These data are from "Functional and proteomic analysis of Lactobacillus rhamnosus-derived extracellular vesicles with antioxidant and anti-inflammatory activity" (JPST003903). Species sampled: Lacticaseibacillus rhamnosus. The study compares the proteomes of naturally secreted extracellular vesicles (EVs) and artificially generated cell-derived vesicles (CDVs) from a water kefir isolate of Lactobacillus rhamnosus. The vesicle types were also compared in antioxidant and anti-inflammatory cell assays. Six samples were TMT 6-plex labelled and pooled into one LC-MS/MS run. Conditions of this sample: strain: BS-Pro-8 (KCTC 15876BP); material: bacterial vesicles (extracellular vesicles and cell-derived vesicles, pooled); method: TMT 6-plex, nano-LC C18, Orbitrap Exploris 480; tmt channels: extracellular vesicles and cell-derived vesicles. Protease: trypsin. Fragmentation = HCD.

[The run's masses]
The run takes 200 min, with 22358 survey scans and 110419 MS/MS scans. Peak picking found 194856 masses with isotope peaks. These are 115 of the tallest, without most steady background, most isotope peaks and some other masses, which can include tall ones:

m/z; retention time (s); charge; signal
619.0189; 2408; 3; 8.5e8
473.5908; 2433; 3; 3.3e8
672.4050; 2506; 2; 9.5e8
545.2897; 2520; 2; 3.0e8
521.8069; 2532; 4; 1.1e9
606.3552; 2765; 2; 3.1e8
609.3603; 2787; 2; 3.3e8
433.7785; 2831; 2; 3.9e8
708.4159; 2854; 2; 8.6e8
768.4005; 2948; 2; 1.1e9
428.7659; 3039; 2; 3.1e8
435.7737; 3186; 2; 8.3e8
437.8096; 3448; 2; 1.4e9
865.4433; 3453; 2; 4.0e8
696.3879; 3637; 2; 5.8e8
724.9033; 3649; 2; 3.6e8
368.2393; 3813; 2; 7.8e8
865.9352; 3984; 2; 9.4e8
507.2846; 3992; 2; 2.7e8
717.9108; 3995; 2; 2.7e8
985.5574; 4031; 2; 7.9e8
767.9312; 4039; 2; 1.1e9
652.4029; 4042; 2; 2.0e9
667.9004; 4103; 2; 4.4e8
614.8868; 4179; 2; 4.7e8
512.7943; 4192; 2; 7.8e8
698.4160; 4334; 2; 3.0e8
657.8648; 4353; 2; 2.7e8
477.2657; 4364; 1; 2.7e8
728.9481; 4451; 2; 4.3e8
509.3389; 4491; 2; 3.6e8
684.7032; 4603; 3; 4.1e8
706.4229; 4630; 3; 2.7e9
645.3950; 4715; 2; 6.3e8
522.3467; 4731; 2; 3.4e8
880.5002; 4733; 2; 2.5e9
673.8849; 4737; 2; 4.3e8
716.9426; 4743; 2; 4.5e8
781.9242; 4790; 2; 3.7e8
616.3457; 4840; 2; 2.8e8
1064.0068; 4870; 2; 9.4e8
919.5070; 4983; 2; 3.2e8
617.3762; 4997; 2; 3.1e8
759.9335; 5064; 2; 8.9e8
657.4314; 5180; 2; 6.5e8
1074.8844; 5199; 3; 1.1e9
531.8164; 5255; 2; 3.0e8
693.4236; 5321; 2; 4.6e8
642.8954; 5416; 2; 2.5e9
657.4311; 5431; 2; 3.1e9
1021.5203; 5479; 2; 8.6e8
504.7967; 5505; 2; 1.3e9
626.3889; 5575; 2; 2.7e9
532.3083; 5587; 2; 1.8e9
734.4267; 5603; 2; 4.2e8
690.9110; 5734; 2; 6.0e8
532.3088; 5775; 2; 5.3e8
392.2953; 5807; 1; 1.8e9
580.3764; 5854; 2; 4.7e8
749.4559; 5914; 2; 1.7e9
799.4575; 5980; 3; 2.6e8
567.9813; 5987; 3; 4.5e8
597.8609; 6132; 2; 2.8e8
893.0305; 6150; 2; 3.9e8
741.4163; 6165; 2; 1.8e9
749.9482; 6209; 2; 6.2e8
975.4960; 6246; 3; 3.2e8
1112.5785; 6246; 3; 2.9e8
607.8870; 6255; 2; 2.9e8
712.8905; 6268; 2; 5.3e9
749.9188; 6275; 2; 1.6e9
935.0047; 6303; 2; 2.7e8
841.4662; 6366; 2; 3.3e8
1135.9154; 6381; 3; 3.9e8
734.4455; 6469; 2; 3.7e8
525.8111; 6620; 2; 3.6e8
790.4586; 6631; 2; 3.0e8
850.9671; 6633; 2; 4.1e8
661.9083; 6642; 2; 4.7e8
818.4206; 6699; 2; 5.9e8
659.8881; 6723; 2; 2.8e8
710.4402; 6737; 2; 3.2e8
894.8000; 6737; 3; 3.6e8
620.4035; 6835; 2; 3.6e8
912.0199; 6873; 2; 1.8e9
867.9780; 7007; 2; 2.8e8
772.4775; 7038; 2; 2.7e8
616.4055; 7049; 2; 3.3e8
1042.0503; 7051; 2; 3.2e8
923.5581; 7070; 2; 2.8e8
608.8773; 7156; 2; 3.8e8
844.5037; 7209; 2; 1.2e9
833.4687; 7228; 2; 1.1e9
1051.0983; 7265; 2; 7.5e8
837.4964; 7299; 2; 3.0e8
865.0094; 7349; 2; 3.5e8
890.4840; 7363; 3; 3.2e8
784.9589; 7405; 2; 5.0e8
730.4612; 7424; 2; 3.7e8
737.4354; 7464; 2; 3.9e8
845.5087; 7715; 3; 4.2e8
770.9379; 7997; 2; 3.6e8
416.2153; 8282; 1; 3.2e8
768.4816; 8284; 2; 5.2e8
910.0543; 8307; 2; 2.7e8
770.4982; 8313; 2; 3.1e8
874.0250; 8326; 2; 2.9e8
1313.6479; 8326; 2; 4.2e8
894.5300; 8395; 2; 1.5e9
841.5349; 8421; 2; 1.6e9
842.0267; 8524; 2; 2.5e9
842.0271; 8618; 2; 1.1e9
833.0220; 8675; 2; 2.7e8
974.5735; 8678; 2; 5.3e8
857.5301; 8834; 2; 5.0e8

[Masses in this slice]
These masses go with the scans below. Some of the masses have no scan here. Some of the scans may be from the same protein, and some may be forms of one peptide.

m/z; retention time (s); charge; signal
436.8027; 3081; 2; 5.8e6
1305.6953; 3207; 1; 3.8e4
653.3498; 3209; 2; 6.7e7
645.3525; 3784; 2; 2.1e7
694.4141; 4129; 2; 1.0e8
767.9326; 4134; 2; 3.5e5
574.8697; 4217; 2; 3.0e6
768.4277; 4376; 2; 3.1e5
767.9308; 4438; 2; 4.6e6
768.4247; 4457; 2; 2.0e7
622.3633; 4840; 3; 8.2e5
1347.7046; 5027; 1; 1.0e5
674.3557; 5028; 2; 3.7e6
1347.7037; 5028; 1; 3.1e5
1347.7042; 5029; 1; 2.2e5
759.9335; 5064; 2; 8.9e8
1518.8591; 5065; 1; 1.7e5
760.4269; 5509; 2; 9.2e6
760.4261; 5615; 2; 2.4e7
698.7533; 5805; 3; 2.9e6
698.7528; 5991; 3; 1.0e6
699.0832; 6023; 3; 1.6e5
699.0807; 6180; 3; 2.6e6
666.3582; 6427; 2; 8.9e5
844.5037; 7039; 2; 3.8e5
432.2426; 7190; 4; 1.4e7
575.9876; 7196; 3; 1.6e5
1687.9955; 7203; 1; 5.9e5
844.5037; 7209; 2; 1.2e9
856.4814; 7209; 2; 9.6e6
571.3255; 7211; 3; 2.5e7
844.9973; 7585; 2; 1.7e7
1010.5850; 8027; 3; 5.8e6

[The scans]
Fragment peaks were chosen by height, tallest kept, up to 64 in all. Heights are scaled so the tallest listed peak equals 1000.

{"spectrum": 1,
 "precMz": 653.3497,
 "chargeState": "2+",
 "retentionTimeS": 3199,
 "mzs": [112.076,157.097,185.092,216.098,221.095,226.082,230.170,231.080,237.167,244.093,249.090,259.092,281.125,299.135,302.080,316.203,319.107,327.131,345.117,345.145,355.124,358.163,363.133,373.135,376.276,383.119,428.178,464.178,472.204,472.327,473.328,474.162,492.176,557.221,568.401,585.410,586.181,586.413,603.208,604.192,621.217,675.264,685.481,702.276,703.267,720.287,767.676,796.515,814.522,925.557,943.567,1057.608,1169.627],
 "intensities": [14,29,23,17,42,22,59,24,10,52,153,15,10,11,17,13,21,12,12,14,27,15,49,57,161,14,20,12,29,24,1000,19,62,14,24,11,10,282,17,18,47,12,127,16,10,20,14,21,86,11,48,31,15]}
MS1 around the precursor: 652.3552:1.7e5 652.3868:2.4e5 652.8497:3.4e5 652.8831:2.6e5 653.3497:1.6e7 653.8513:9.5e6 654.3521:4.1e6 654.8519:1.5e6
Ranked matches:
- M[+15.9949]TNEEVLPK[+229.1629] (0.99)
Assigned peaks: y1 376.276, y2 473.328, y3 586.413, y4 685.481, y5 814.522, y6 943.567, y7 1057.608, b2 249.090, b3 363.133, b4 492.176, b5 621.217, b6 720.287, y3-H2O 568.401, y5-H2O 796.515, y6-H2O 925.557, b2-CH4SO 185.092, b2-H2O 231.080, b3-CH4SO 299.135, b4-CH4SO 428.178, b4-H2O 474.162, b5-CH4SO 557.221, b5-H2O 603.208, b5-NH3 604.192, b6-H2O 702.276, b6-NH3 703.267, a2 221.095, a4 464.178, int. TN 216.098, int. NE-H2O 226.082, int. NE 244.093, int. EE 259.092, int. NEE-H2O 355.124, int. EEV 358.163, int. NEE 373.135, int. NEEV 472.204, cleaved tag 230.170

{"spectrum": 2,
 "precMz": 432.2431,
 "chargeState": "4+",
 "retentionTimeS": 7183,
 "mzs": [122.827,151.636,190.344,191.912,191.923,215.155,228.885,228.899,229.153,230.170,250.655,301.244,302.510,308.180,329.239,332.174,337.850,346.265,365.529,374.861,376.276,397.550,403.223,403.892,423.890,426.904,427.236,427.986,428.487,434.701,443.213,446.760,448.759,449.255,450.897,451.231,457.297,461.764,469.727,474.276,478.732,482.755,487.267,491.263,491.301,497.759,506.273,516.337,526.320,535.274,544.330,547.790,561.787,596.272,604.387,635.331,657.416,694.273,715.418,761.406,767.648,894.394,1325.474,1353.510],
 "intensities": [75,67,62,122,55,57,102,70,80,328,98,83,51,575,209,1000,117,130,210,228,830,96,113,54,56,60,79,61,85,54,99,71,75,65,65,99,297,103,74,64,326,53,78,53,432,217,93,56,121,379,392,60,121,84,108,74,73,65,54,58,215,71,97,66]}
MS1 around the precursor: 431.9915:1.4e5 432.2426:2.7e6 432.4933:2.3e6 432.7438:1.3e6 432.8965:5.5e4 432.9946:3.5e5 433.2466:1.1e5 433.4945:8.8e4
Ranked matches:
- [+229.1629]-VQSIIADQLDK[+229.1629] + a calcium ion in place of two protons (+37.947 Da) (site open) (0.90)
Assigned peaks: y1 376.276, y2 491.301, y3 604.387, y5²⁺ 443.213, y6²⁺ 478.732, y7²⁺ 535.274, y9²⁺ 635.331, b1 329.239, b2 457.297, b3 544.330, b4 657.416, y2-NH3 474.276, y4-NH3 715.418, y5-NH3²⁺ 434.701, y6-H2O²⁺ 469.727, b3-H2O 526.320, a1 301.244, a3 516.337, precursor-NH3⁴⁺ 427.986, cleaved tag 230.170

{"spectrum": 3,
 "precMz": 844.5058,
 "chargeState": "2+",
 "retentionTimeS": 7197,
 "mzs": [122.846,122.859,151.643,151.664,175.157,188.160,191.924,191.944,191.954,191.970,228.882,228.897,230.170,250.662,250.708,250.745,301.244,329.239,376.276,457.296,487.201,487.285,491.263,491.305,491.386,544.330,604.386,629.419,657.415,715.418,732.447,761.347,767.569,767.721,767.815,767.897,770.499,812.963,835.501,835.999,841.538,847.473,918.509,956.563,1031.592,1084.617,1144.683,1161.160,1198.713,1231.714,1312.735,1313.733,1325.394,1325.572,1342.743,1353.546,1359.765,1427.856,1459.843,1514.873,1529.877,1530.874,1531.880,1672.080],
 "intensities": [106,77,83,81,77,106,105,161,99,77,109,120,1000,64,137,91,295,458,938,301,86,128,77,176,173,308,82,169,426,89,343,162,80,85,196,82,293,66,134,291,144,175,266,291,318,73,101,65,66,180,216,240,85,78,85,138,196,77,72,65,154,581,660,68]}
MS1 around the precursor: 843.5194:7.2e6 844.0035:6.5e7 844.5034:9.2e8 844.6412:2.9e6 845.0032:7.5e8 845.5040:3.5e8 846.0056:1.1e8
Against scan 2, the neutral mass is about 37.95 Da lighter. Recurring here: that scan's b1, b2, b3, b4, y1, y2 and y3.
Ranked matches:
- [+229.1629]-VQSIIADQLDK[+229.1629] (0.99)
Assigned peaks: y1 376.276, y2 491.305, y3 604.386, y4 732.447, y5 847.473, y6 918.509, y7 1031.592, y8 1144.683, y9 1231.714, y10 1359.765, b1 329.239, b2 457.296, b3 544.330, b4 657.415, b5 770.499, b6 841.538, b7 956.563, b8 1084.617, b10 1312.735, y4-NH3 715.418, y10-NH3 1342.743, a1 301.244, a4 629.419, precursor-H2O²⁺ 835.501, precursor-NH3²⁺ 835.999, cleaved tag 230.170, b10 13C 1313.733

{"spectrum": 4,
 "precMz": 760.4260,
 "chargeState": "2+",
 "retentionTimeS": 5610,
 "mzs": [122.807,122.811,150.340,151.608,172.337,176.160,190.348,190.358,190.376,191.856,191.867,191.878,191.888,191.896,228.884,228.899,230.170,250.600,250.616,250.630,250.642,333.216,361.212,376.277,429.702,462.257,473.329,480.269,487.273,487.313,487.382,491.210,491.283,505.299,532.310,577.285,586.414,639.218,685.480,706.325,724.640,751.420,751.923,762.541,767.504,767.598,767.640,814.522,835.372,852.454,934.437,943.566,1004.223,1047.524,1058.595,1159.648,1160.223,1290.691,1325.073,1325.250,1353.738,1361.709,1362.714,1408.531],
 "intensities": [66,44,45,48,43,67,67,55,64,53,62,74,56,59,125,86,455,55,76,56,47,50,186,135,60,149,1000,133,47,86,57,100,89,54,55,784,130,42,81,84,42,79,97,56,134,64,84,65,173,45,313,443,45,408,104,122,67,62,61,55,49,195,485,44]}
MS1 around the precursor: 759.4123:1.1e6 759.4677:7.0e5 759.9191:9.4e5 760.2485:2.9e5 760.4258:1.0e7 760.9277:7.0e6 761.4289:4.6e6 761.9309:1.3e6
Compared with scan 1, the neutral mass is about 214.15 Da heavier. Shared peaks include scan 1's y1, y2, y3, y4, y5 and y6. Shifted by that mass: scan 1's b3 to 577.285, b4 to 706.325, b5 to 835.372, b6 to 934.437.
Ranked matches:
- [+229.1629]-MTN[+0.9840]EEVLPK[+229.1629] (0.99)
Assigned peaks: y1 376.277, y2 473.329, y3 586.414, y4 685.480, y5 814.522, y6 943.566, y7 1058.595, y8 1159.648, b1 361.212, b2 462.257, b3 577.285, b4 706.325, b5 835.372, b6 934.437, b7 1047.524, a1 333.216, precursor-H2O²⁺ 751.420, cleaved tag 230.170, precursor-H2O²⁺ 13C 751.923

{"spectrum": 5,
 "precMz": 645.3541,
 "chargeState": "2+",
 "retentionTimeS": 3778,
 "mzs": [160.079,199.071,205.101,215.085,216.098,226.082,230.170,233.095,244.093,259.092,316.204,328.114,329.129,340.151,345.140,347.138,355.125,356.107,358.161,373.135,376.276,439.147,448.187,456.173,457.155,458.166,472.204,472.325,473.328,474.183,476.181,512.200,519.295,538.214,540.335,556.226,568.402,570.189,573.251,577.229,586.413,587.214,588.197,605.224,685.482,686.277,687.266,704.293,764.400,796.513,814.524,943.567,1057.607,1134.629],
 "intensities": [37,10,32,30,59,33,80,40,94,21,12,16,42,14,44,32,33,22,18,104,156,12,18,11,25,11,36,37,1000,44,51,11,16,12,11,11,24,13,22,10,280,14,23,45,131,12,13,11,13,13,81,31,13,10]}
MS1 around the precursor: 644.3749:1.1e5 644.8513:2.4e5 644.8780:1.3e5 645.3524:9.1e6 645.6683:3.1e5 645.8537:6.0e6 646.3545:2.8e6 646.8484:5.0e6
Compared with scan 1, the neutral mass is about 15.99 Da lighter. The peaks in common include that scan's y1, y2, y3, y4, y5, y6 and y7. Shifted by that mass: that scan's b2 to 233.095, b3 to 347.138, b4 to 476.181, b5 to 605.224, b6 to 704.293.
Ranked matches:
- MTNEEVLPK[+229.1629] (0.99)
Assigned peaks: y1 376.276, y2 473.328, y3 586.413, y4 685.482, y5 814.524, y6 943.567, y7 1057.607, b2 233.095, b3 347.138, b4 476.181, b5 605.224, b6 704.293, y3-H2O 568.402, y5-H2O 796.513, b2-H2O 215.085, b3-H2O 329.129, b4-H2O 458.166, b5-H2O 587.214, b5-NH3 588.197, b6-H2O 686.277, b6-NH3 687.266, a2 205.101, a4 448.187, a5 577.229, int. TN 216.098, int. NE-H2O 226.082, int. NE 244.093, int. EE 259.092, int. EEV-H2O 340.151, int. TNE 345.140, int. NEE-H2O 355.125, int. EEV 358.161, int. NEE 373.135, int. NEEV 472.204, int. TNEE 474.183, cleaved tag 230.170

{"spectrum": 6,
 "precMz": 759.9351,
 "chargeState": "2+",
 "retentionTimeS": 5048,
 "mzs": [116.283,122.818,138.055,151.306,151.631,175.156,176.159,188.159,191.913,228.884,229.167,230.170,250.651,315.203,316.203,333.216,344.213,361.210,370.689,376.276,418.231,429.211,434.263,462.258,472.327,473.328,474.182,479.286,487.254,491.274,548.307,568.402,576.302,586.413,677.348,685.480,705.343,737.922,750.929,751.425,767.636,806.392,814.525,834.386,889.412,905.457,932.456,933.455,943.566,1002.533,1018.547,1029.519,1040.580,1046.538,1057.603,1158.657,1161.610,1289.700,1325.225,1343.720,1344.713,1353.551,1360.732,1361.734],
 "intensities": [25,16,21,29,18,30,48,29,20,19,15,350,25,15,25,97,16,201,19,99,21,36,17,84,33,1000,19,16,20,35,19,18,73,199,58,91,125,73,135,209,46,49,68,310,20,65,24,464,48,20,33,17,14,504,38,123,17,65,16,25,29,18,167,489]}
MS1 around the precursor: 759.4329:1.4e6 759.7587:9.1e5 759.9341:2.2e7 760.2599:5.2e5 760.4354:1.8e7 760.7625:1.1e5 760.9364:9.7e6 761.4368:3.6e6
Relative to scan 5, this peptide measures about 229.16 Da heavier. Shared peaks include scan 5's y1, y2, y3, y4, y5, y6 and y7. Shifted by that mass: scan 5's b2 to 462.258, b3 to 576.302, b4 to 705.343, b5 to 834.386, b6 to 933.455.
Ranked matches:
- [+229.1629]-MTNEEVLPK[+229.1629] (0.99)
Assigned peaks: y1 376.276, y2 473.328, y3 586.413, y4 685.480, y5 814.525, y6 943.566, y7 1057.603, y8 1158.657, b1 361.210, b2 462.258, b3 576.302, b4 705.343, b5 834.386, b6 933.455, b7 1046.538, y3-H2O 568.402, y7-NH3 1040.580, b7-NH3 1029.519, a1 333.216, a2 434.263, a3 548.307, a4 677.348, a5 806.392, a6 905.457, a7 1018.547, precursor-H2O²⁺ 750.929, precursor-NH3²⁺ 751.425, int. TNEE 474.182, cleaved tag 230.170

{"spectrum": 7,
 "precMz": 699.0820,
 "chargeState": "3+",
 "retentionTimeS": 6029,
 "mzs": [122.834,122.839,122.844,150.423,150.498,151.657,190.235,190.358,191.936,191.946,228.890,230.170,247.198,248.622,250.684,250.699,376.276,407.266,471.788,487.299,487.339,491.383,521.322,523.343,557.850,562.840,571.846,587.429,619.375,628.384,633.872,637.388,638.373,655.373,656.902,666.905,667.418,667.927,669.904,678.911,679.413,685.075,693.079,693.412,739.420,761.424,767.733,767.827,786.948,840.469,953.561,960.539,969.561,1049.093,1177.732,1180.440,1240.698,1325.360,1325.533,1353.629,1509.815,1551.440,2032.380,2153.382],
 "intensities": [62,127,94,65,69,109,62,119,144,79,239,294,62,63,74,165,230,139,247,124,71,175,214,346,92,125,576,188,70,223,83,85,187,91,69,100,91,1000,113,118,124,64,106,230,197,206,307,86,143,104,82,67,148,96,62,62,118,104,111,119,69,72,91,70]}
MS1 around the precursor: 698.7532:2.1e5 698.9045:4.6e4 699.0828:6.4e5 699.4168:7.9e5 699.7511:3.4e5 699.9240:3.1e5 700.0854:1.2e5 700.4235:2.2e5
Ranked matches:
- [+229.1629]-K[+229.1629]PEEVTLTTN[+0.9840]FK[+229.1629] (0.95)
Assigned peaks: y1 376.276, y2 523.343, y3 638.373, y4 739.420, y5 840.469, y6 953.561, b1 587.429, b3²⁺ 407.266, b4²⁺ 471.788, b5²⁺ 521.322, b6²⁺ 571.846, b7²⁺ 628.384, b8²⁺ 678.911, b10²⁺ 786.948, b6-H2O²⁺ 562.840, b8-H2O²⁺ 669.904, precursor-H2O³⁺ 693.079, precursor-NH3³⁺ 693.412, cleaved tag 230.170, b8²⁺ 13C 679.413

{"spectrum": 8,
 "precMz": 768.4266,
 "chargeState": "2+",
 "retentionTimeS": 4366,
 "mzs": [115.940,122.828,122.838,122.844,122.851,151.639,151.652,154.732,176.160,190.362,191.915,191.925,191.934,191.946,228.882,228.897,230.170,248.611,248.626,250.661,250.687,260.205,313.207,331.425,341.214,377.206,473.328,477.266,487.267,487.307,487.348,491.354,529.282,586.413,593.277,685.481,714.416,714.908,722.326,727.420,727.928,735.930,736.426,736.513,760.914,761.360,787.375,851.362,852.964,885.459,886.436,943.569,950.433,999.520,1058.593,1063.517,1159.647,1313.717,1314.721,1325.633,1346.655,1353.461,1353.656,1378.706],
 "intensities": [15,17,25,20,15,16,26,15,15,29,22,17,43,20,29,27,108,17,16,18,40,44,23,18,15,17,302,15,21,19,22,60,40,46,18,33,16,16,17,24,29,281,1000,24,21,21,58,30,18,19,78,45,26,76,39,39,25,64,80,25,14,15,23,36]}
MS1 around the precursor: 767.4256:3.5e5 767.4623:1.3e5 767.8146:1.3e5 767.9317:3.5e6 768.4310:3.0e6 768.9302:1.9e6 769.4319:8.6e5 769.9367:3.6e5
Compared with scan 4, the neutral mass is about 16.00 Da heavier. Shared peaks include scan 4's y2, y3, y4, y6, y7 and y8. Shifted by that mass: scan 4's b1 to 377.206, b3 to 593.277, b4 to 722.326, b5 to 851.362, b6 to 950.433.
Ranked matches:
- [+229.1629]-M[+15.9949]TN[+0.9840]EEVLPK[+229.1629] (0.99)
Assigned peaks: y2 473.328, y3 586.413, y4 685.481, y6 943.569, y7 1058.593, y8 1159.647, b1 377.206, b3 593.277, b4 722.326, b5 851.362, b6 950.433, b7 1063.517, b3-CH4SO 529.282, b6-CH4SO 886.436, b7-CH4SO 999.520, precursor-CH4SO²⁺ 736.426, cleaved tag 230.170

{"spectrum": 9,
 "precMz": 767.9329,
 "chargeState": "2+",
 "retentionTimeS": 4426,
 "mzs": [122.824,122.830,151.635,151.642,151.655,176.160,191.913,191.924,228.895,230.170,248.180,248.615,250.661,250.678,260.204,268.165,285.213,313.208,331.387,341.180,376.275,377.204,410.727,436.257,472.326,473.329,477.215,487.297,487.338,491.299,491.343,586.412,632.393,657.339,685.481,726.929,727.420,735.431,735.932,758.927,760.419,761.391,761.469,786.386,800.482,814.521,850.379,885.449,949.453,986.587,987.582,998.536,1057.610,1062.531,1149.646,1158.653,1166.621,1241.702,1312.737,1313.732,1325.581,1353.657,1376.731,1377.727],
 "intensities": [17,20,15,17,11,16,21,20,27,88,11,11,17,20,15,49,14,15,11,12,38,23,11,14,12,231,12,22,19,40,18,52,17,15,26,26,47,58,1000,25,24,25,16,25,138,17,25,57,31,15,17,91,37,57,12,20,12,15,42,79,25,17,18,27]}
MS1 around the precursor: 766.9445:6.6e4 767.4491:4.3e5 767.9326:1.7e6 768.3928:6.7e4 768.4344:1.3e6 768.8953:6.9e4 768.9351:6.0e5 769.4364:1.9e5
Compared with scan 1, this peptide measures about 229.17 Da heavier. The peaks in common include scan 1's y1, y2, y3, y4, y5 and y7. Shifted by that mass: that scan's b5 to 850.379, b6 to 949.453.
Ranked matches:
- [+229.1629]-M[+15.9949]TNEEVLPK[+229.1629] (0.99)
Assigned peaks: y1 376.275, y2 473.329, y3 586.412, y4 685.481, y5 814.521, y7 1057.610, y8 1158.653, b1 377.204, b5 850.379, b6 949.453, b7 1062.531, b4-CH4SO 657.339, b5-CH4SO 786.386, b6-CH4SO 885.449, b7-CH4SO 998.536, precursor-CH4SO²⁺ 735.932, precursor-H2O²⁺ 758.927, cleaved tag 230.170

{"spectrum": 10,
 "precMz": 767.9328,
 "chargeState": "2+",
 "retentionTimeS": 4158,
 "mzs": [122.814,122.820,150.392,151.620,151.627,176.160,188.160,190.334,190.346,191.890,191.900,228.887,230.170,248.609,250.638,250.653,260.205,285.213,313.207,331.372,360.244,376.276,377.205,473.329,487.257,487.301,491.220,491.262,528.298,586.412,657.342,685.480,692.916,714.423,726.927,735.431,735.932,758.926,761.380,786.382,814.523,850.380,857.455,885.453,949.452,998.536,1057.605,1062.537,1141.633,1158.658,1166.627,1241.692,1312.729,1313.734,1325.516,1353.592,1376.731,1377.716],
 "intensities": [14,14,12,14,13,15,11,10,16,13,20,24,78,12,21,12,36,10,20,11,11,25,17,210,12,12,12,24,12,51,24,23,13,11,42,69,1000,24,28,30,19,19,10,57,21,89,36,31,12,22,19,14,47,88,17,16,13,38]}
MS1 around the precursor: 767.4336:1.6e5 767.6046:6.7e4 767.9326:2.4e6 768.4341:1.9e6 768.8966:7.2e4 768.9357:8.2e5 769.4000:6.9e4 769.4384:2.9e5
The same precursor as scan 9, but 4 min earlier. Shared peaks include that scan's b7, y1, y2, y3, y4, y5, y7 and y8.
Ranked matches:
- [+229.1629]-M[+15.9949]TNEEVLPK[+229.1629] (0.99)
Assigned peaks: y1 376.276, y2 473.329, y3 586.412, y4 685.480, y5 814.523, y7 1057.605, y8 1158.658, b1 377.205, b5 850.380, b6 949.452, b7 1062.537, y8-NH3 1141.633, b3-CH4SO 528.298, b4-CH4SO 657.342, b5-CH4SO 786.382, b6-CH4SO 885.453, b7-CH4SO 998.536, precursor-CH4SO²⁺ 735.932, precursor-H2O²⁺ 758.926, cleaved tag 230.170

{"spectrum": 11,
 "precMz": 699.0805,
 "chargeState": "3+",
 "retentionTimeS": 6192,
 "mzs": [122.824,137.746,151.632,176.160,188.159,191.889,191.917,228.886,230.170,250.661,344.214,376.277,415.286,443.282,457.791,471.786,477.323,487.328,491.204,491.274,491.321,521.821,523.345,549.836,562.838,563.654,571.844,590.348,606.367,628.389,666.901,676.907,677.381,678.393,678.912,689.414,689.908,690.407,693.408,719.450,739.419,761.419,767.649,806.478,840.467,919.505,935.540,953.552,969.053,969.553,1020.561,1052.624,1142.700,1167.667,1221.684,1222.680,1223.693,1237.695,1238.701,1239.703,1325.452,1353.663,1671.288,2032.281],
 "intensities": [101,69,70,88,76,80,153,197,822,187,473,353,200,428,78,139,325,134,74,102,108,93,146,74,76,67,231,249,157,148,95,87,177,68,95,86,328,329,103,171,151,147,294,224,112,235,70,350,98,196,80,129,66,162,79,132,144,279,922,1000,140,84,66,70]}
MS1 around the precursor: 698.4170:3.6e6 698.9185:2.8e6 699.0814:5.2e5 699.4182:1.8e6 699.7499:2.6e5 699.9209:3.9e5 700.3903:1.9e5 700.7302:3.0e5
Same precursor as scan 7, but 3 min later. The peaks in common include that scan's b6²⁺, b7²⁺, b8²⁺, y1, y2, y4, y5 and y6.
Ranked matches:
- [+229.1629]-K[+229.1629]PEEVTLTTN[+0.9840]FK[+229.1629] (0.95)
Assigned peaks: y1 376.277, y2 523.345, y4 739.419, y5 840.467, y6 953.552, b4²⁺ 471.786, b6²⁺ 571.844, b7²⁺ 628.389, b8²⁺ 678.912, y6-H2O 935.540, b6-H2O²⁺ 562.838, precursor-NH3³⁺ 693.408, cleaved tag 230.170

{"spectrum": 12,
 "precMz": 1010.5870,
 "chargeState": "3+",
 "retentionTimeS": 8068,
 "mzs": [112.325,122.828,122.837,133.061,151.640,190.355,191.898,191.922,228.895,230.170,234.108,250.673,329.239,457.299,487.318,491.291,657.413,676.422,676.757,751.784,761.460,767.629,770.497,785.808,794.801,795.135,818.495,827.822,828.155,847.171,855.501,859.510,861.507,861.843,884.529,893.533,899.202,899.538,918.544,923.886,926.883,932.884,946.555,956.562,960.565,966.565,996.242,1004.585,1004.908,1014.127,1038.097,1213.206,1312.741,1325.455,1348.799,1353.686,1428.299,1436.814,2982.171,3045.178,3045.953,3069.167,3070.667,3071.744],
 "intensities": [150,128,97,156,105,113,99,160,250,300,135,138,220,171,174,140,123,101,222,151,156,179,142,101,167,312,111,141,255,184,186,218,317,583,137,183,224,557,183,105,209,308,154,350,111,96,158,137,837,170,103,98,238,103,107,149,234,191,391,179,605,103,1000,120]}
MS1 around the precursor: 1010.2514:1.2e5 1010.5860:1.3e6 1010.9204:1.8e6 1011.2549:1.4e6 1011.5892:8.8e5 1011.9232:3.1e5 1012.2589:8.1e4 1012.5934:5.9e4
Against scan 3, the neutral mass is about 1341.74 Da heavier. The peaks in common include scan 3's b1, b2, b4, b5, b7 and b10.
Ranked matches:
- [+229.1629]-VQSIIADQLDK[+229.1629]K[+229.1629]PEEVTLTTN (0.90)
Assigned peaks: y1 133.061, y2 234.108, y11²⁺ 859.510, b1 329.239, b2 457.299, b4 657.413, b5 770.497, b7 956.562, b10 1312.741, b12²⁺ 1014.127, precursor-H2O³⁺ 1004.585, precursor-NH3³⁺ 1004.908, cleaved tag 230.170

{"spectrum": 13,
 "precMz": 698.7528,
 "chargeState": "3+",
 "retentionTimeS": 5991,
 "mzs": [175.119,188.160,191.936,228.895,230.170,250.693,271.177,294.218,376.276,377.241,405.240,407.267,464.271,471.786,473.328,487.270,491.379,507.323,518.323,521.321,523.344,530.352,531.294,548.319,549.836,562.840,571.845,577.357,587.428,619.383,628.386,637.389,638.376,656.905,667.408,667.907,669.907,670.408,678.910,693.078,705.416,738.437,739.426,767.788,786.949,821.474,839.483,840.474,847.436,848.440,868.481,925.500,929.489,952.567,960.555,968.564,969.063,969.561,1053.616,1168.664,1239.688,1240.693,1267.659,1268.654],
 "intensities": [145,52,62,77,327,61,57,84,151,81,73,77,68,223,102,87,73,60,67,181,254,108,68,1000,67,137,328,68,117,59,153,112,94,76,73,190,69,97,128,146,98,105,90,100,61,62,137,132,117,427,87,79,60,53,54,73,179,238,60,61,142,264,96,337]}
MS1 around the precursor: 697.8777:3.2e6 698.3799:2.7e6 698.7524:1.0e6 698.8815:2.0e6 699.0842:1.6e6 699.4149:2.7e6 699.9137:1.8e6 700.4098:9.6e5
Against scan 11, this peptide measures about 0.98 Da lighter. The peaks in common include scan 11's b4²⁺, b6²⁺, b7²⁺, b8²⁺, y1 and y2. Shifted by that mass: scan 11's y4 to 738.437, y5 to 839.483, y6 to 952.567.
Ranked matches:
- [+229.1629]-K[+229.1629]PEEVTLTTNFK[+229.1629] (0.99)
Assigned peaks: y1 376.276, y2 523.344, y3 637.389, y4 738.437, y5 839.483, y6 952.567, y7 1053.616, b1 587.428, b1²⁺ 294.218, b3²⁺ 407.267, b4²⁺ 471.786, b5²⁺ 521.321, b6²⁺ 571.845, b7²⁺ 628.386, b8²⁺ 678.910, y5-H2O 821.474, b6-H2O²⁺ 562.840, b7-H2O²⁺ 619.383, b8-H2O²⁺ 669.907, precursor-NH3³⁺ 693.078, cleaved tag 230.170, b8-H2O²⁺ 13C 670.408
Probable co-eluting peptide: [+229.1629]-FSIQYGPK[+229.1629], charge 2, m/z 699.41; its peaks: b2 464.271, y2 473.328, y3 530.352, b3 577.357, b4 705.416, b5 868.481, b6 925.500

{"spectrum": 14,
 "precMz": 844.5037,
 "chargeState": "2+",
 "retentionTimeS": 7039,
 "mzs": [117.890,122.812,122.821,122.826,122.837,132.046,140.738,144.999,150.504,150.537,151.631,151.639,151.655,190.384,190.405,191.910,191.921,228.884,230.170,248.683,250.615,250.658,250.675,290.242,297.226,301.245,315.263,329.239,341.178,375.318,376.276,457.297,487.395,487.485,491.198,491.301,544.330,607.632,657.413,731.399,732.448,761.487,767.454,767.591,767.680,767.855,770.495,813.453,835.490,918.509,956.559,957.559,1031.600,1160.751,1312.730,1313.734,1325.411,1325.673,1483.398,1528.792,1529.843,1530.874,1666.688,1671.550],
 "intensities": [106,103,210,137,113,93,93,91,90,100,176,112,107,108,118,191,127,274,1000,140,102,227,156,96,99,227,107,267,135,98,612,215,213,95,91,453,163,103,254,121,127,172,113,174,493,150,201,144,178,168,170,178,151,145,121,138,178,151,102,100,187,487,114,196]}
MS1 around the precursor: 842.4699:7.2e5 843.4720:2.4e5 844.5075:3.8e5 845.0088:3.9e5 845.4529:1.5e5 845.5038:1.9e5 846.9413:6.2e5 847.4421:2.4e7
The same precursor as scan 3, but 3 min earlier. Shared peaks include scan 3's b5, b7, b10, y1, y2, y4, y6 and y7.
Ranked matches:
- [+229.1629]-VQSIIADQLDK[+229.1629] (0.99)
Assigned peaks: y1 376.276, y2 491.301, y4 732.448, y6 918.509, y7 1031.600, b1 329.239, b2 457.297, b3 544.330, b4 657.413, b5 770.495, b7 956.559, b10 1312.730, a1 301.245, precursor-H2O²⁺ 835.490, cleaved tag 230.170, b7 13C 957.559, b10 13C 1313.734

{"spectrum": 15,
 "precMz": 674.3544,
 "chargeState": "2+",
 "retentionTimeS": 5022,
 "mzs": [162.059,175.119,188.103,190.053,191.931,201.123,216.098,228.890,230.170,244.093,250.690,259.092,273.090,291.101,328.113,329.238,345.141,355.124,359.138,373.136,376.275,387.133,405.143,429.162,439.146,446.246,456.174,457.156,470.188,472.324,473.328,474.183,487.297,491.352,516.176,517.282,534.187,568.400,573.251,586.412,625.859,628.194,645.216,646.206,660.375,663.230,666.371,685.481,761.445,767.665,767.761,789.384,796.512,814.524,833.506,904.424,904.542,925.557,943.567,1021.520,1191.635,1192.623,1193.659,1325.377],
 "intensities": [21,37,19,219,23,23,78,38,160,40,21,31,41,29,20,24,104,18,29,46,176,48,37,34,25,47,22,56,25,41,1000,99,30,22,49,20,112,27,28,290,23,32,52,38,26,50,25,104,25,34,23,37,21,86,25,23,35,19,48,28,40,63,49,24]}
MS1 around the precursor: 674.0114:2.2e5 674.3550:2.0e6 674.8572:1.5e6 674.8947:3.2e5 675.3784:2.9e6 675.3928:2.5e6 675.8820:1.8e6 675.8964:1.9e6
Against scan 1, the neutral mass is about 42.01 Da heavier. Recurring here: that scan's y1, y2, y3, y4, y5 and y6. Shifted by that mass: that scan's b2 to 291.101, b3 to 405.143, b4 to 534.187, b5 to 663.230.
Ranked matches:
- [+42.0106]-M[+15.9949]TNEEVLPK[+229.1629] (0.99)
Assigned peaks: y1 376.275, y2 473.328, y3 586.412, y4 685.481, y5 814.524, y6 943.567, b1 190.053, b2 291.101, b3 405.143, b4 534.187, b5 663.230, y3-H2O 568.400, y5-H2O 796.512, y6-H2O 925.557, b2-H2O 273.090, b3-H2O 387.133, b4-CH4SO 470.188, b4-H2O 516.176, b5-H2O 645.216, b5-NH3 646.206, a1 162.059, int. TN-CO 188.103, int. TN 216.098, int. NE 244.093, int. EE 259.092, int. TNE 345.141, int. NEE-H2O 355.124, int. NEE 373.136, int. TNEE 474.183, cleaved tag 230.170

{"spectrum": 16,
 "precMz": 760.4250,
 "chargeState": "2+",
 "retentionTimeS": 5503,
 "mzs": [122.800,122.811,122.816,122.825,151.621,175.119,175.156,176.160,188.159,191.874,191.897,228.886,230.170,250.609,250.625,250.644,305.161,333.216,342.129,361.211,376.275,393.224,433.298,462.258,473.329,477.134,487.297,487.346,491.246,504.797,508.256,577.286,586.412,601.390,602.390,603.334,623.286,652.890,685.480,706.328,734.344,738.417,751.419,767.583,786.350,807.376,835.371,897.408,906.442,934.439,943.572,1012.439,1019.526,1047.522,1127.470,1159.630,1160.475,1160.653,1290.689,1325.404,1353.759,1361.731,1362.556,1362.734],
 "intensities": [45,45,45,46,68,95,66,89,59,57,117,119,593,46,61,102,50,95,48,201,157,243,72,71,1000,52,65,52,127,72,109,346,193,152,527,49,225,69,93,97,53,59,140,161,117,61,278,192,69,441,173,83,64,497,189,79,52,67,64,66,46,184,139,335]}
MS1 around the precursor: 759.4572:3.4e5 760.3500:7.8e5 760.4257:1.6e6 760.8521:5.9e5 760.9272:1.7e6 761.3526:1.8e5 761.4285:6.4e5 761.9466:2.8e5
The same precursor as scan 4, but 2 min earlier. The peaks in common include that scan's b5, b6, b7, y1, y2, y3, y4 and y6.
Ranked matches:
- [+229.1629]-MTN[+0.9840]EEVLPK[+229.1629] (0.99)
Assigned peaks: y1 376.275, y2 473.329, y3 586.412, y4 685.480, y6 943.572, b1 361.211, b2 462.258, b3 577.286, b4 706.328, b5 835.371, b6 934.439, b7 1047.522, a1 333.216, a5 807.376, a6 906.442, a7 1019.526, precursor-H2O²⁺ 751.419, cleaved tag 230.170

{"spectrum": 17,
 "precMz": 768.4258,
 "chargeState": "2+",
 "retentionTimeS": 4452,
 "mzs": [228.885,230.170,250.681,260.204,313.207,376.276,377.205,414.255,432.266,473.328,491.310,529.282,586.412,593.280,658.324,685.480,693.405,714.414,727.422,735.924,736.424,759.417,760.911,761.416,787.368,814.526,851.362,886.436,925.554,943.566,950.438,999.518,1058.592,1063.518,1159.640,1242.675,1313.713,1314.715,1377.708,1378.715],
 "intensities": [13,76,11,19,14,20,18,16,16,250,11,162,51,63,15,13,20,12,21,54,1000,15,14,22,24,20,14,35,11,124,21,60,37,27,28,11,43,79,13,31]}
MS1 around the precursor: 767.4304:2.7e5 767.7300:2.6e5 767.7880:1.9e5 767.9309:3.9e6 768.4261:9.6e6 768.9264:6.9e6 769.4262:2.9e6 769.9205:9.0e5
The same precursor as scan 8. Shared peaks include that scan's b6, b7, y2, y3, y4, y6, y7 and y8.
Ranked matches:
- [+229.1629]-M[+15.9949]TN[+0.9840]EEVLPK[+229.1629] (0.99)
Assigned peaks: y1 376.276, y2 473.328, y3 586.412, y4 685.480, y5 814.526, y6 943.566, y7 1058.592, y8 1159.640, b1 377.205, b3 593.280, b5 851.362, b6 950.438, b7 1063.518, y6-H2O 925.554, b2-CH4SO 414.255, b3-CH4SO 529.282, b4-CH4SO 658.324, b5-CH4SO 787.368, b6-CH4SO 886.436, b7-CH4SO 999.518, precursor-CH4SO²⁺ 736.424, precursor-H2O²⁺ 759.417, cleaved tag 230.170

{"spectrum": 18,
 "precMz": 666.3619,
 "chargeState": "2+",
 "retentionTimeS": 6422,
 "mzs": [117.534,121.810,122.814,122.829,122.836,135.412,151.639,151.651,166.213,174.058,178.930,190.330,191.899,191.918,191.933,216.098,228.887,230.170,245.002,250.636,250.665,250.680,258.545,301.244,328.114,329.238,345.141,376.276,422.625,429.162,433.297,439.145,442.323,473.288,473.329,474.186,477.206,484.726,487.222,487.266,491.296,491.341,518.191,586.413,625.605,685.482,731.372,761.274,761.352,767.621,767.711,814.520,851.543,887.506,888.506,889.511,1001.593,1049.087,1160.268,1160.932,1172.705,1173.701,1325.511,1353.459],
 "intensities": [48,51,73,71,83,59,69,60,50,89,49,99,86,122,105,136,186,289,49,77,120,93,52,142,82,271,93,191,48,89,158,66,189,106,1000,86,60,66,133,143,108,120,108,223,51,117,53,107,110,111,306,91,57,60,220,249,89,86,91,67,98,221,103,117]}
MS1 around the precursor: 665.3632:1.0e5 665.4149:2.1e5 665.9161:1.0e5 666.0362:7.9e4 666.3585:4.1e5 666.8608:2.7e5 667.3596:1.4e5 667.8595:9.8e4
Compared with scan 15, the neutral mass is about 15.99 Da lighter. Recurring here: that scan's y1, y2, y3, y4 and y5. Shifted by that mass: scan 15's b4 to 518.191.
Ranked matches:
- [+42.0106]-MTNEEVLPK[+229.1629] (0.99)
Assigned peaks: y1 376.276, y2 473.329, y3 586.413, y4 685.482, y5 814.520, b1 174.058, b4 518.191, int. TNE 345.141, int. TNEE 474.186, cleaved tag 230.170

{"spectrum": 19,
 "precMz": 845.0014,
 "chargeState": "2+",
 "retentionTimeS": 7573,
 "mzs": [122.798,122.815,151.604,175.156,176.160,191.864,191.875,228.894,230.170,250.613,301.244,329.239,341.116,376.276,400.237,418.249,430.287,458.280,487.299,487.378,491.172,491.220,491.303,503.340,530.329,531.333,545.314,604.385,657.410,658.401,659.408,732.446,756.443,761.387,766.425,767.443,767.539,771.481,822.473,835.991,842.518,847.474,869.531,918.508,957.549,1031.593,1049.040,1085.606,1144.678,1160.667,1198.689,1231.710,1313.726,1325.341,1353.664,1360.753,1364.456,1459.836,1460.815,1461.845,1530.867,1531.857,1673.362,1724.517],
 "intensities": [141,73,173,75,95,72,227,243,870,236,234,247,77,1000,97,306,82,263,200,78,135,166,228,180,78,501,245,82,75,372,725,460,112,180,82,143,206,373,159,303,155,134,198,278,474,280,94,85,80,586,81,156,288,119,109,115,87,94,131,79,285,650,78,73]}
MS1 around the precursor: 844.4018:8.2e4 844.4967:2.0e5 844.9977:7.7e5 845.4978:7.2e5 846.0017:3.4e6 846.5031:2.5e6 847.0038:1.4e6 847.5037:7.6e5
Against scan 3, the neutral mass is about 0.99 Da heavier. Recurring here: that scan's y2, y3, y4, y5, y6, y7, y8 and y9. Moved by the same mass: scan 3's b2 to 458.280, b3 to 545.314, b4 to 658.401, b5 to 771.481, b6 to 842.518.
Ranked matches:
- [+229.1629]-VQ[+0.9840]SIIADQLDK[+229.1629] (0.99)
Assigned peaks: y1 376.276, y2 491.303, y3 604.385, y4 732.446, y5 847.474, y6 918.508, y7 1031.593, y8 1144.678, y9 1231.710, y10 1360.753, b1 329.239, b2 458.280, b3 545.314, b4 658.401, b5 771.481, b6 842.518, b7 957.549, b8 1085.606, b9 1198.689, b10 1313.726, a1 301.244, a2 430.287, precursor-H2O²⁺ 835.991, cleaved tag 230.170

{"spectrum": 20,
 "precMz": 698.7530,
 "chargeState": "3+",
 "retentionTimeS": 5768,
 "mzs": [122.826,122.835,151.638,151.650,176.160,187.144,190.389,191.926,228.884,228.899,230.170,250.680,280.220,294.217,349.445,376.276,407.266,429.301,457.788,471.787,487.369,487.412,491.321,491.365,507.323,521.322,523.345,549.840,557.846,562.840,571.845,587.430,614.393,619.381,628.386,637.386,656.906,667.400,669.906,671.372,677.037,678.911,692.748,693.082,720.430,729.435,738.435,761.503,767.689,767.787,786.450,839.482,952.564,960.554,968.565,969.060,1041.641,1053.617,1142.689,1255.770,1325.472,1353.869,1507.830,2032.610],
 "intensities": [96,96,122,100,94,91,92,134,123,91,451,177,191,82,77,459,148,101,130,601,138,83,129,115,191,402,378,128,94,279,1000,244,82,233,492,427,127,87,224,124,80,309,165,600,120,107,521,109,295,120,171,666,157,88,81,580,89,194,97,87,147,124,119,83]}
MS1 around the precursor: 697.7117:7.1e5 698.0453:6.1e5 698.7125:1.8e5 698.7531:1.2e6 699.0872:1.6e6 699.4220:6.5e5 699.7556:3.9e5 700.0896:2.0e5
The same precursor as scan 13, but 4 min earlier. Shared peaks include scan 13's b8²⁺, y1, y2, y3, y4, y5, y6 and y7.
Ranked matches:
- [+229.1629]-K[+229.1629]PEEVTLTTNFK[+229.1629] (0.99)
Assigned peaks: y1 376.276, y2 523.345, y3 637.386, y4 738.435, y5 839.482, y6 952.564, y7 1053.617, y11 1507.830, b1 587.430, b1²⁺ 294.217, b3²⁺ 407.266, b4²⁺ 471.787, b5 1041.641, b5²⁺ 521.322, b6 1142.689, b6²⁺ 571.845, b7 1255.770, b7²⁺ 628.386, b8²⁺ 678.911, b9²⁺ 729.435, b10²⁺ 786.450, y4-H2O 720.430, b6-H2O²⁺ 562.840, b7-H2O²⁺ 619.381, b8-H2O²⁺ 669.906, precursor-H2O³⁺ 692.748, precursor-NH3³⁺ 693.082, cleaved tag 230.170

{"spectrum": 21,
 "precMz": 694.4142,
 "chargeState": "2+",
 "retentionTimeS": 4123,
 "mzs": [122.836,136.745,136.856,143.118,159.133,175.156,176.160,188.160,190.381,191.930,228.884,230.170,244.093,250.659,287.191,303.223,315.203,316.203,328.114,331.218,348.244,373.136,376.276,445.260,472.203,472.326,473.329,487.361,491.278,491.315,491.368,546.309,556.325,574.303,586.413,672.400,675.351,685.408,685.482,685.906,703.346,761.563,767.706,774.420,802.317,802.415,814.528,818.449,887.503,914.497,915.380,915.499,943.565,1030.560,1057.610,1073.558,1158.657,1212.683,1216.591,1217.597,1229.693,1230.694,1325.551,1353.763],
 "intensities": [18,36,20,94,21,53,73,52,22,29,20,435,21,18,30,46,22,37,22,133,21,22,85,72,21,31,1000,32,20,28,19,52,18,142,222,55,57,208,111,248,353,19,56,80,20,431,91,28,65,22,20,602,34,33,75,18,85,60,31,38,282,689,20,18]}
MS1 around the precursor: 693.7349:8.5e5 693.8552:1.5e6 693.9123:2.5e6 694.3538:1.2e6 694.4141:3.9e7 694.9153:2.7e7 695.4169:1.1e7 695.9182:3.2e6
Compared with scan 5, the neutral mass is about 98.12 Da heavier. Recurring here: scan 5's y1, y2, y3, y4, y5, y6 and y7. Moved by the same mass: scan 5's b2 to 331.218 (b1 here), b3 to 445.260 (b2 here), b4 to 574.303 (b3 here), b5 to 703.346 (b4 here), b6 to 802.415 (b5 here).
Ranked matches:
- [+229.1629]-TNEEVLPK[+229.1629] (0.99)
Assigned peaks: y1 376.276, y2 473.329, y3 586.413, y4 685.482, y5 814.528, y6 943.565, y7 1057.610, b1 331.218, b2 445.260, b3 574.303, b4 703.346, b5 802.415, b6 915.499, a1 303.223, a3 546.309, a4 675.351, a5 774.420, a6 887.503, precursor-H2O²⁺ 685.408, precursor-NH3²⁺ 685.906, int. NE 244.093, int. NEE 373.136, int. NEEV 472.203, cleaved tag 230.170

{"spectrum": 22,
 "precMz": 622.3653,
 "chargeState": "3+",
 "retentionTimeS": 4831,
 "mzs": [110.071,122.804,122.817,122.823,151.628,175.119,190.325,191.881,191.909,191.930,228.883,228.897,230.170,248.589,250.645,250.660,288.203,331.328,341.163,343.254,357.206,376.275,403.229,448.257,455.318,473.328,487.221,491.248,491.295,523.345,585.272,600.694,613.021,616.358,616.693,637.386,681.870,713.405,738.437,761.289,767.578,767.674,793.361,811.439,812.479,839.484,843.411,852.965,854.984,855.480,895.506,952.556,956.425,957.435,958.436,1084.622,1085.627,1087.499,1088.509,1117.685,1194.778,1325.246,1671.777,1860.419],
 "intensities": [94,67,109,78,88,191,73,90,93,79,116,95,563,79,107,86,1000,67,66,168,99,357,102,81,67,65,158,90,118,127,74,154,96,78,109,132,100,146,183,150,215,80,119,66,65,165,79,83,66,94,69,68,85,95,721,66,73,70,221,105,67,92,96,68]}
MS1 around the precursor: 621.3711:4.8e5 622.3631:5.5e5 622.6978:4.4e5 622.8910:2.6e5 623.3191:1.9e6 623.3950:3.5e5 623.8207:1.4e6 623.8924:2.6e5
Compared with scan 13, the neutral mass is about 229.16 Da lighter. The peaks in common include that scan's y1, y2, y3, y4, y5 and y6. Shifted by that mass, divided by the ion's charge: that scan's b4²⁺ to 357.206.
Ranked matches:
- K[+229.1629]PEEVTLTTNFK[+229.1629] (0.90)
- [+229.1629]-KPEEVTLTTNFK[+229.1629] (0.05)
Assigned peaks (best match): y1 376.275, y2 523.345, y3 637.386, y4 738.437, y5 839.484, y6 952.556, b2 455.318, b4 713.405, b4²⁺ 357.206, b5 812.479, b6-H2O 895.506, b6-H2O²⁺ 448.257, precursor-H2O³⁺ 616.358, precursor-NH3³⁺ 616.693, cleaved tag 230.170

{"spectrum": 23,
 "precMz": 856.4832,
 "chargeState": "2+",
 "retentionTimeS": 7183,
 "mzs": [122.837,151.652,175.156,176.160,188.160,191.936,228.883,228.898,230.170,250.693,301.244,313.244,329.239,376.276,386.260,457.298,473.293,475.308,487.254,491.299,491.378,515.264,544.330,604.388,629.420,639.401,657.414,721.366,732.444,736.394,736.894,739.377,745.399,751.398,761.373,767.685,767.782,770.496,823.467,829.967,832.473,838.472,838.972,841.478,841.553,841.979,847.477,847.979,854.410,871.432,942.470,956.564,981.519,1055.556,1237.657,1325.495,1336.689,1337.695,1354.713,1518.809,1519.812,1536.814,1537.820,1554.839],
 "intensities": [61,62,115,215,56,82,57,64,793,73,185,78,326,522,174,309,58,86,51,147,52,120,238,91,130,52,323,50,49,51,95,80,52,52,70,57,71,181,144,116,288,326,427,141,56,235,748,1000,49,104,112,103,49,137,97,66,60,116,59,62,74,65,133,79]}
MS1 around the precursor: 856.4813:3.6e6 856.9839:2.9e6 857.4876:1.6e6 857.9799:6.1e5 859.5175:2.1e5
Relative to scan 3, this peptide measures about 23.95 Da heavier. Recurring here: scan 3's b2, b3, b4, b5, y1, y2, y3 and y4. Shifted by that mass: scan 3's b10 to 1336.689, y5 to 871.432, y6 to 942.470, y7 to 1055.556.
Ranked matches:
- [+229.1629]-VQSIIADQLDK[+229.1629], carrying an aluminium ion in place of three protons (+23.958 Da) at an undetermined site (0.90)
Assigned peaks: y1 376.276, y2 491.299, y3 604.388, y4 732.444, y5 871.432, y6 942.470, y7 1055.556, b1 329.239, b2 457.298, b3 544.330, b4 657.414, b5 770.496, b10 1336.689, y2-H2O 473.293, y5-NH3 854.410, y9-H2O 1237.657, b4-H2O 639.401, a1 301.244, a4 629.420, precursor-H2O²⁺ 847.477, cleaved tag 230.170, precursor-H2O²⁺ 13C 847.979

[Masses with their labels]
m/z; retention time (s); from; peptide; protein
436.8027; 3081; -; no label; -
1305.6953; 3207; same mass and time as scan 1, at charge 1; M[+15.9949]TNEEVLPK[+229.1629]; acpP
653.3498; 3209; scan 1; M[+15.9949]TNEEVLPK[+229.1629]; acpP
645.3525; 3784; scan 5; MTNEEVLPK[+229.1629]; acpP
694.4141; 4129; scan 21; [+229.1629]-TNEEVLPK[+229.1629]; acpP
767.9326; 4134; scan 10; [+229.1629]-M[+15.9949]TNEEVLPK[+229.1629]; acpP
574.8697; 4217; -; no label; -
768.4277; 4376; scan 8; [+229.1629]-M[+15.9949]TN[+0.9840]EEVLPK[+229.1629]; acpP
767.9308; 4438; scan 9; [+229.1629]-M[+15.9949]TNEEVLPK[+229.1629]; acpP
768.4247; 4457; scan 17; [+229.1629]-M[+15.9949]TN[+0.9840]EEVLPK[+229.1629]; acpP
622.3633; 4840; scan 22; K[+229.1629]PEEVTLTTNFK[+229.1629] (site uncertain); acpP
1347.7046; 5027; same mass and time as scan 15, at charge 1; [+42.0106]-M[+15.9949]TNEEVLPK[+229.1629]; acpP
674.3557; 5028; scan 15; [+42.0106]-M[+15.9949]TNEEVLPK[+229.1629]; acpP
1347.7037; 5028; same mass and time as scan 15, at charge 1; [+42.0106]-M[+15.9949]TNEEVLPK[+229.1629]; acpP
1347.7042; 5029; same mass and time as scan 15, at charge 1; [+42.0106]-M[+15.9949]TNEEVLPK[+229.1629]; acpP
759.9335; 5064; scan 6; [+229.1629]-MTNEEVLPK[+229.1629]; acpP
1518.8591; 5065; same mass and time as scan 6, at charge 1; [+229.1629]-MTNEEVLPK[+229.1629]; acpP
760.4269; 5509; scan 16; [+229.1629]-MTN[+0.9840]EEVLPK[+229.1629]; acpP
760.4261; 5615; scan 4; [+229.1629]-MTN[+0.9840]EEVLPK[+229.1629]; acpP
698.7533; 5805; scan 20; [+229.1629]-K[+229.1629]PEEVTLTTNFK[+229.1629]; acpP
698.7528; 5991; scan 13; [+229.1629]-K[+229.1629]PEEVTLTTNFK[+229.1629]; acpP
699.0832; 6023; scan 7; [+229.1629]-K[+229.1629]PEEVTLTTN[+0.9840]FK[+229.1629]; acpP
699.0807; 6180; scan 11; [+229.1629]-K[+229.1629]PEEVTLTTN[+0.9840]FK[+229.1629]; acpP
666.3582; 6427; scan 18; [+42.0106]-MTNEEVLPK[+229.1629]; acpP
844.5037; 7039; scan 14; [+229.1629]-VQSIIADQLDK[+229.1629]; acpP
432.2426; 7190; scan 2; [+229.1629]-VQSIIADQLDK[+229.1629] plus a calcium ion in place of two protons (+37.947 Da), site not determined; acpP
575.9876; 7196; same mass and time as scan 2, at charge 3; [+229.1629]-VQSIIADQLDK[+229.1629] plus a calcium ion in place of two protons (+37.947 Da), site not determined; acpP
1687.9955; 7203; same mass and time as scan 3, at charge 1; [+229.1629]-VQSIIADQLDK[+229.1629]; acpP
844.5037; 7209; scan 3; [+229.1629]-VQSIIADQLDK[+229.1629]; acpP
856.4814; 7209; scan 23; [+229.1629]-VQSIIADQLDK[+229.1629] and an aluminium ion in place of three protons (+23.958 Da), position not fixed by the fragments; acpP
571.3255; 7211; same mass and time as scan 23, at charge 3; [+229.1629]-VQSIIADQLDK[+229.1629], carrying an aluminium ion in place of three protons (+23.958 Da) at an undetermined site; acpP
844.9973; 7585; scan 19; [+229.1629]-VQ[+0.9840]SIIADQLDK[+229.1629]; acpP
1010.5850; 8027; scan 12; [+229.1629]-VQSIIADQLDK[+229.1629]K[+229.1629]PEEVTLTTN; acpP

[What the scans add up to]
- Scans 1, 2, 3, 4, 5, 6, 7, 8, 9, 10, 11, 12, 13, 14, 15, 16, 17, 18, 19, 20, 21, 22 and 23: 5 peptides of Acyl carrier protein (acpP, A0A0E3CZK3). These scans cover residues 1-32 of its 79 residues.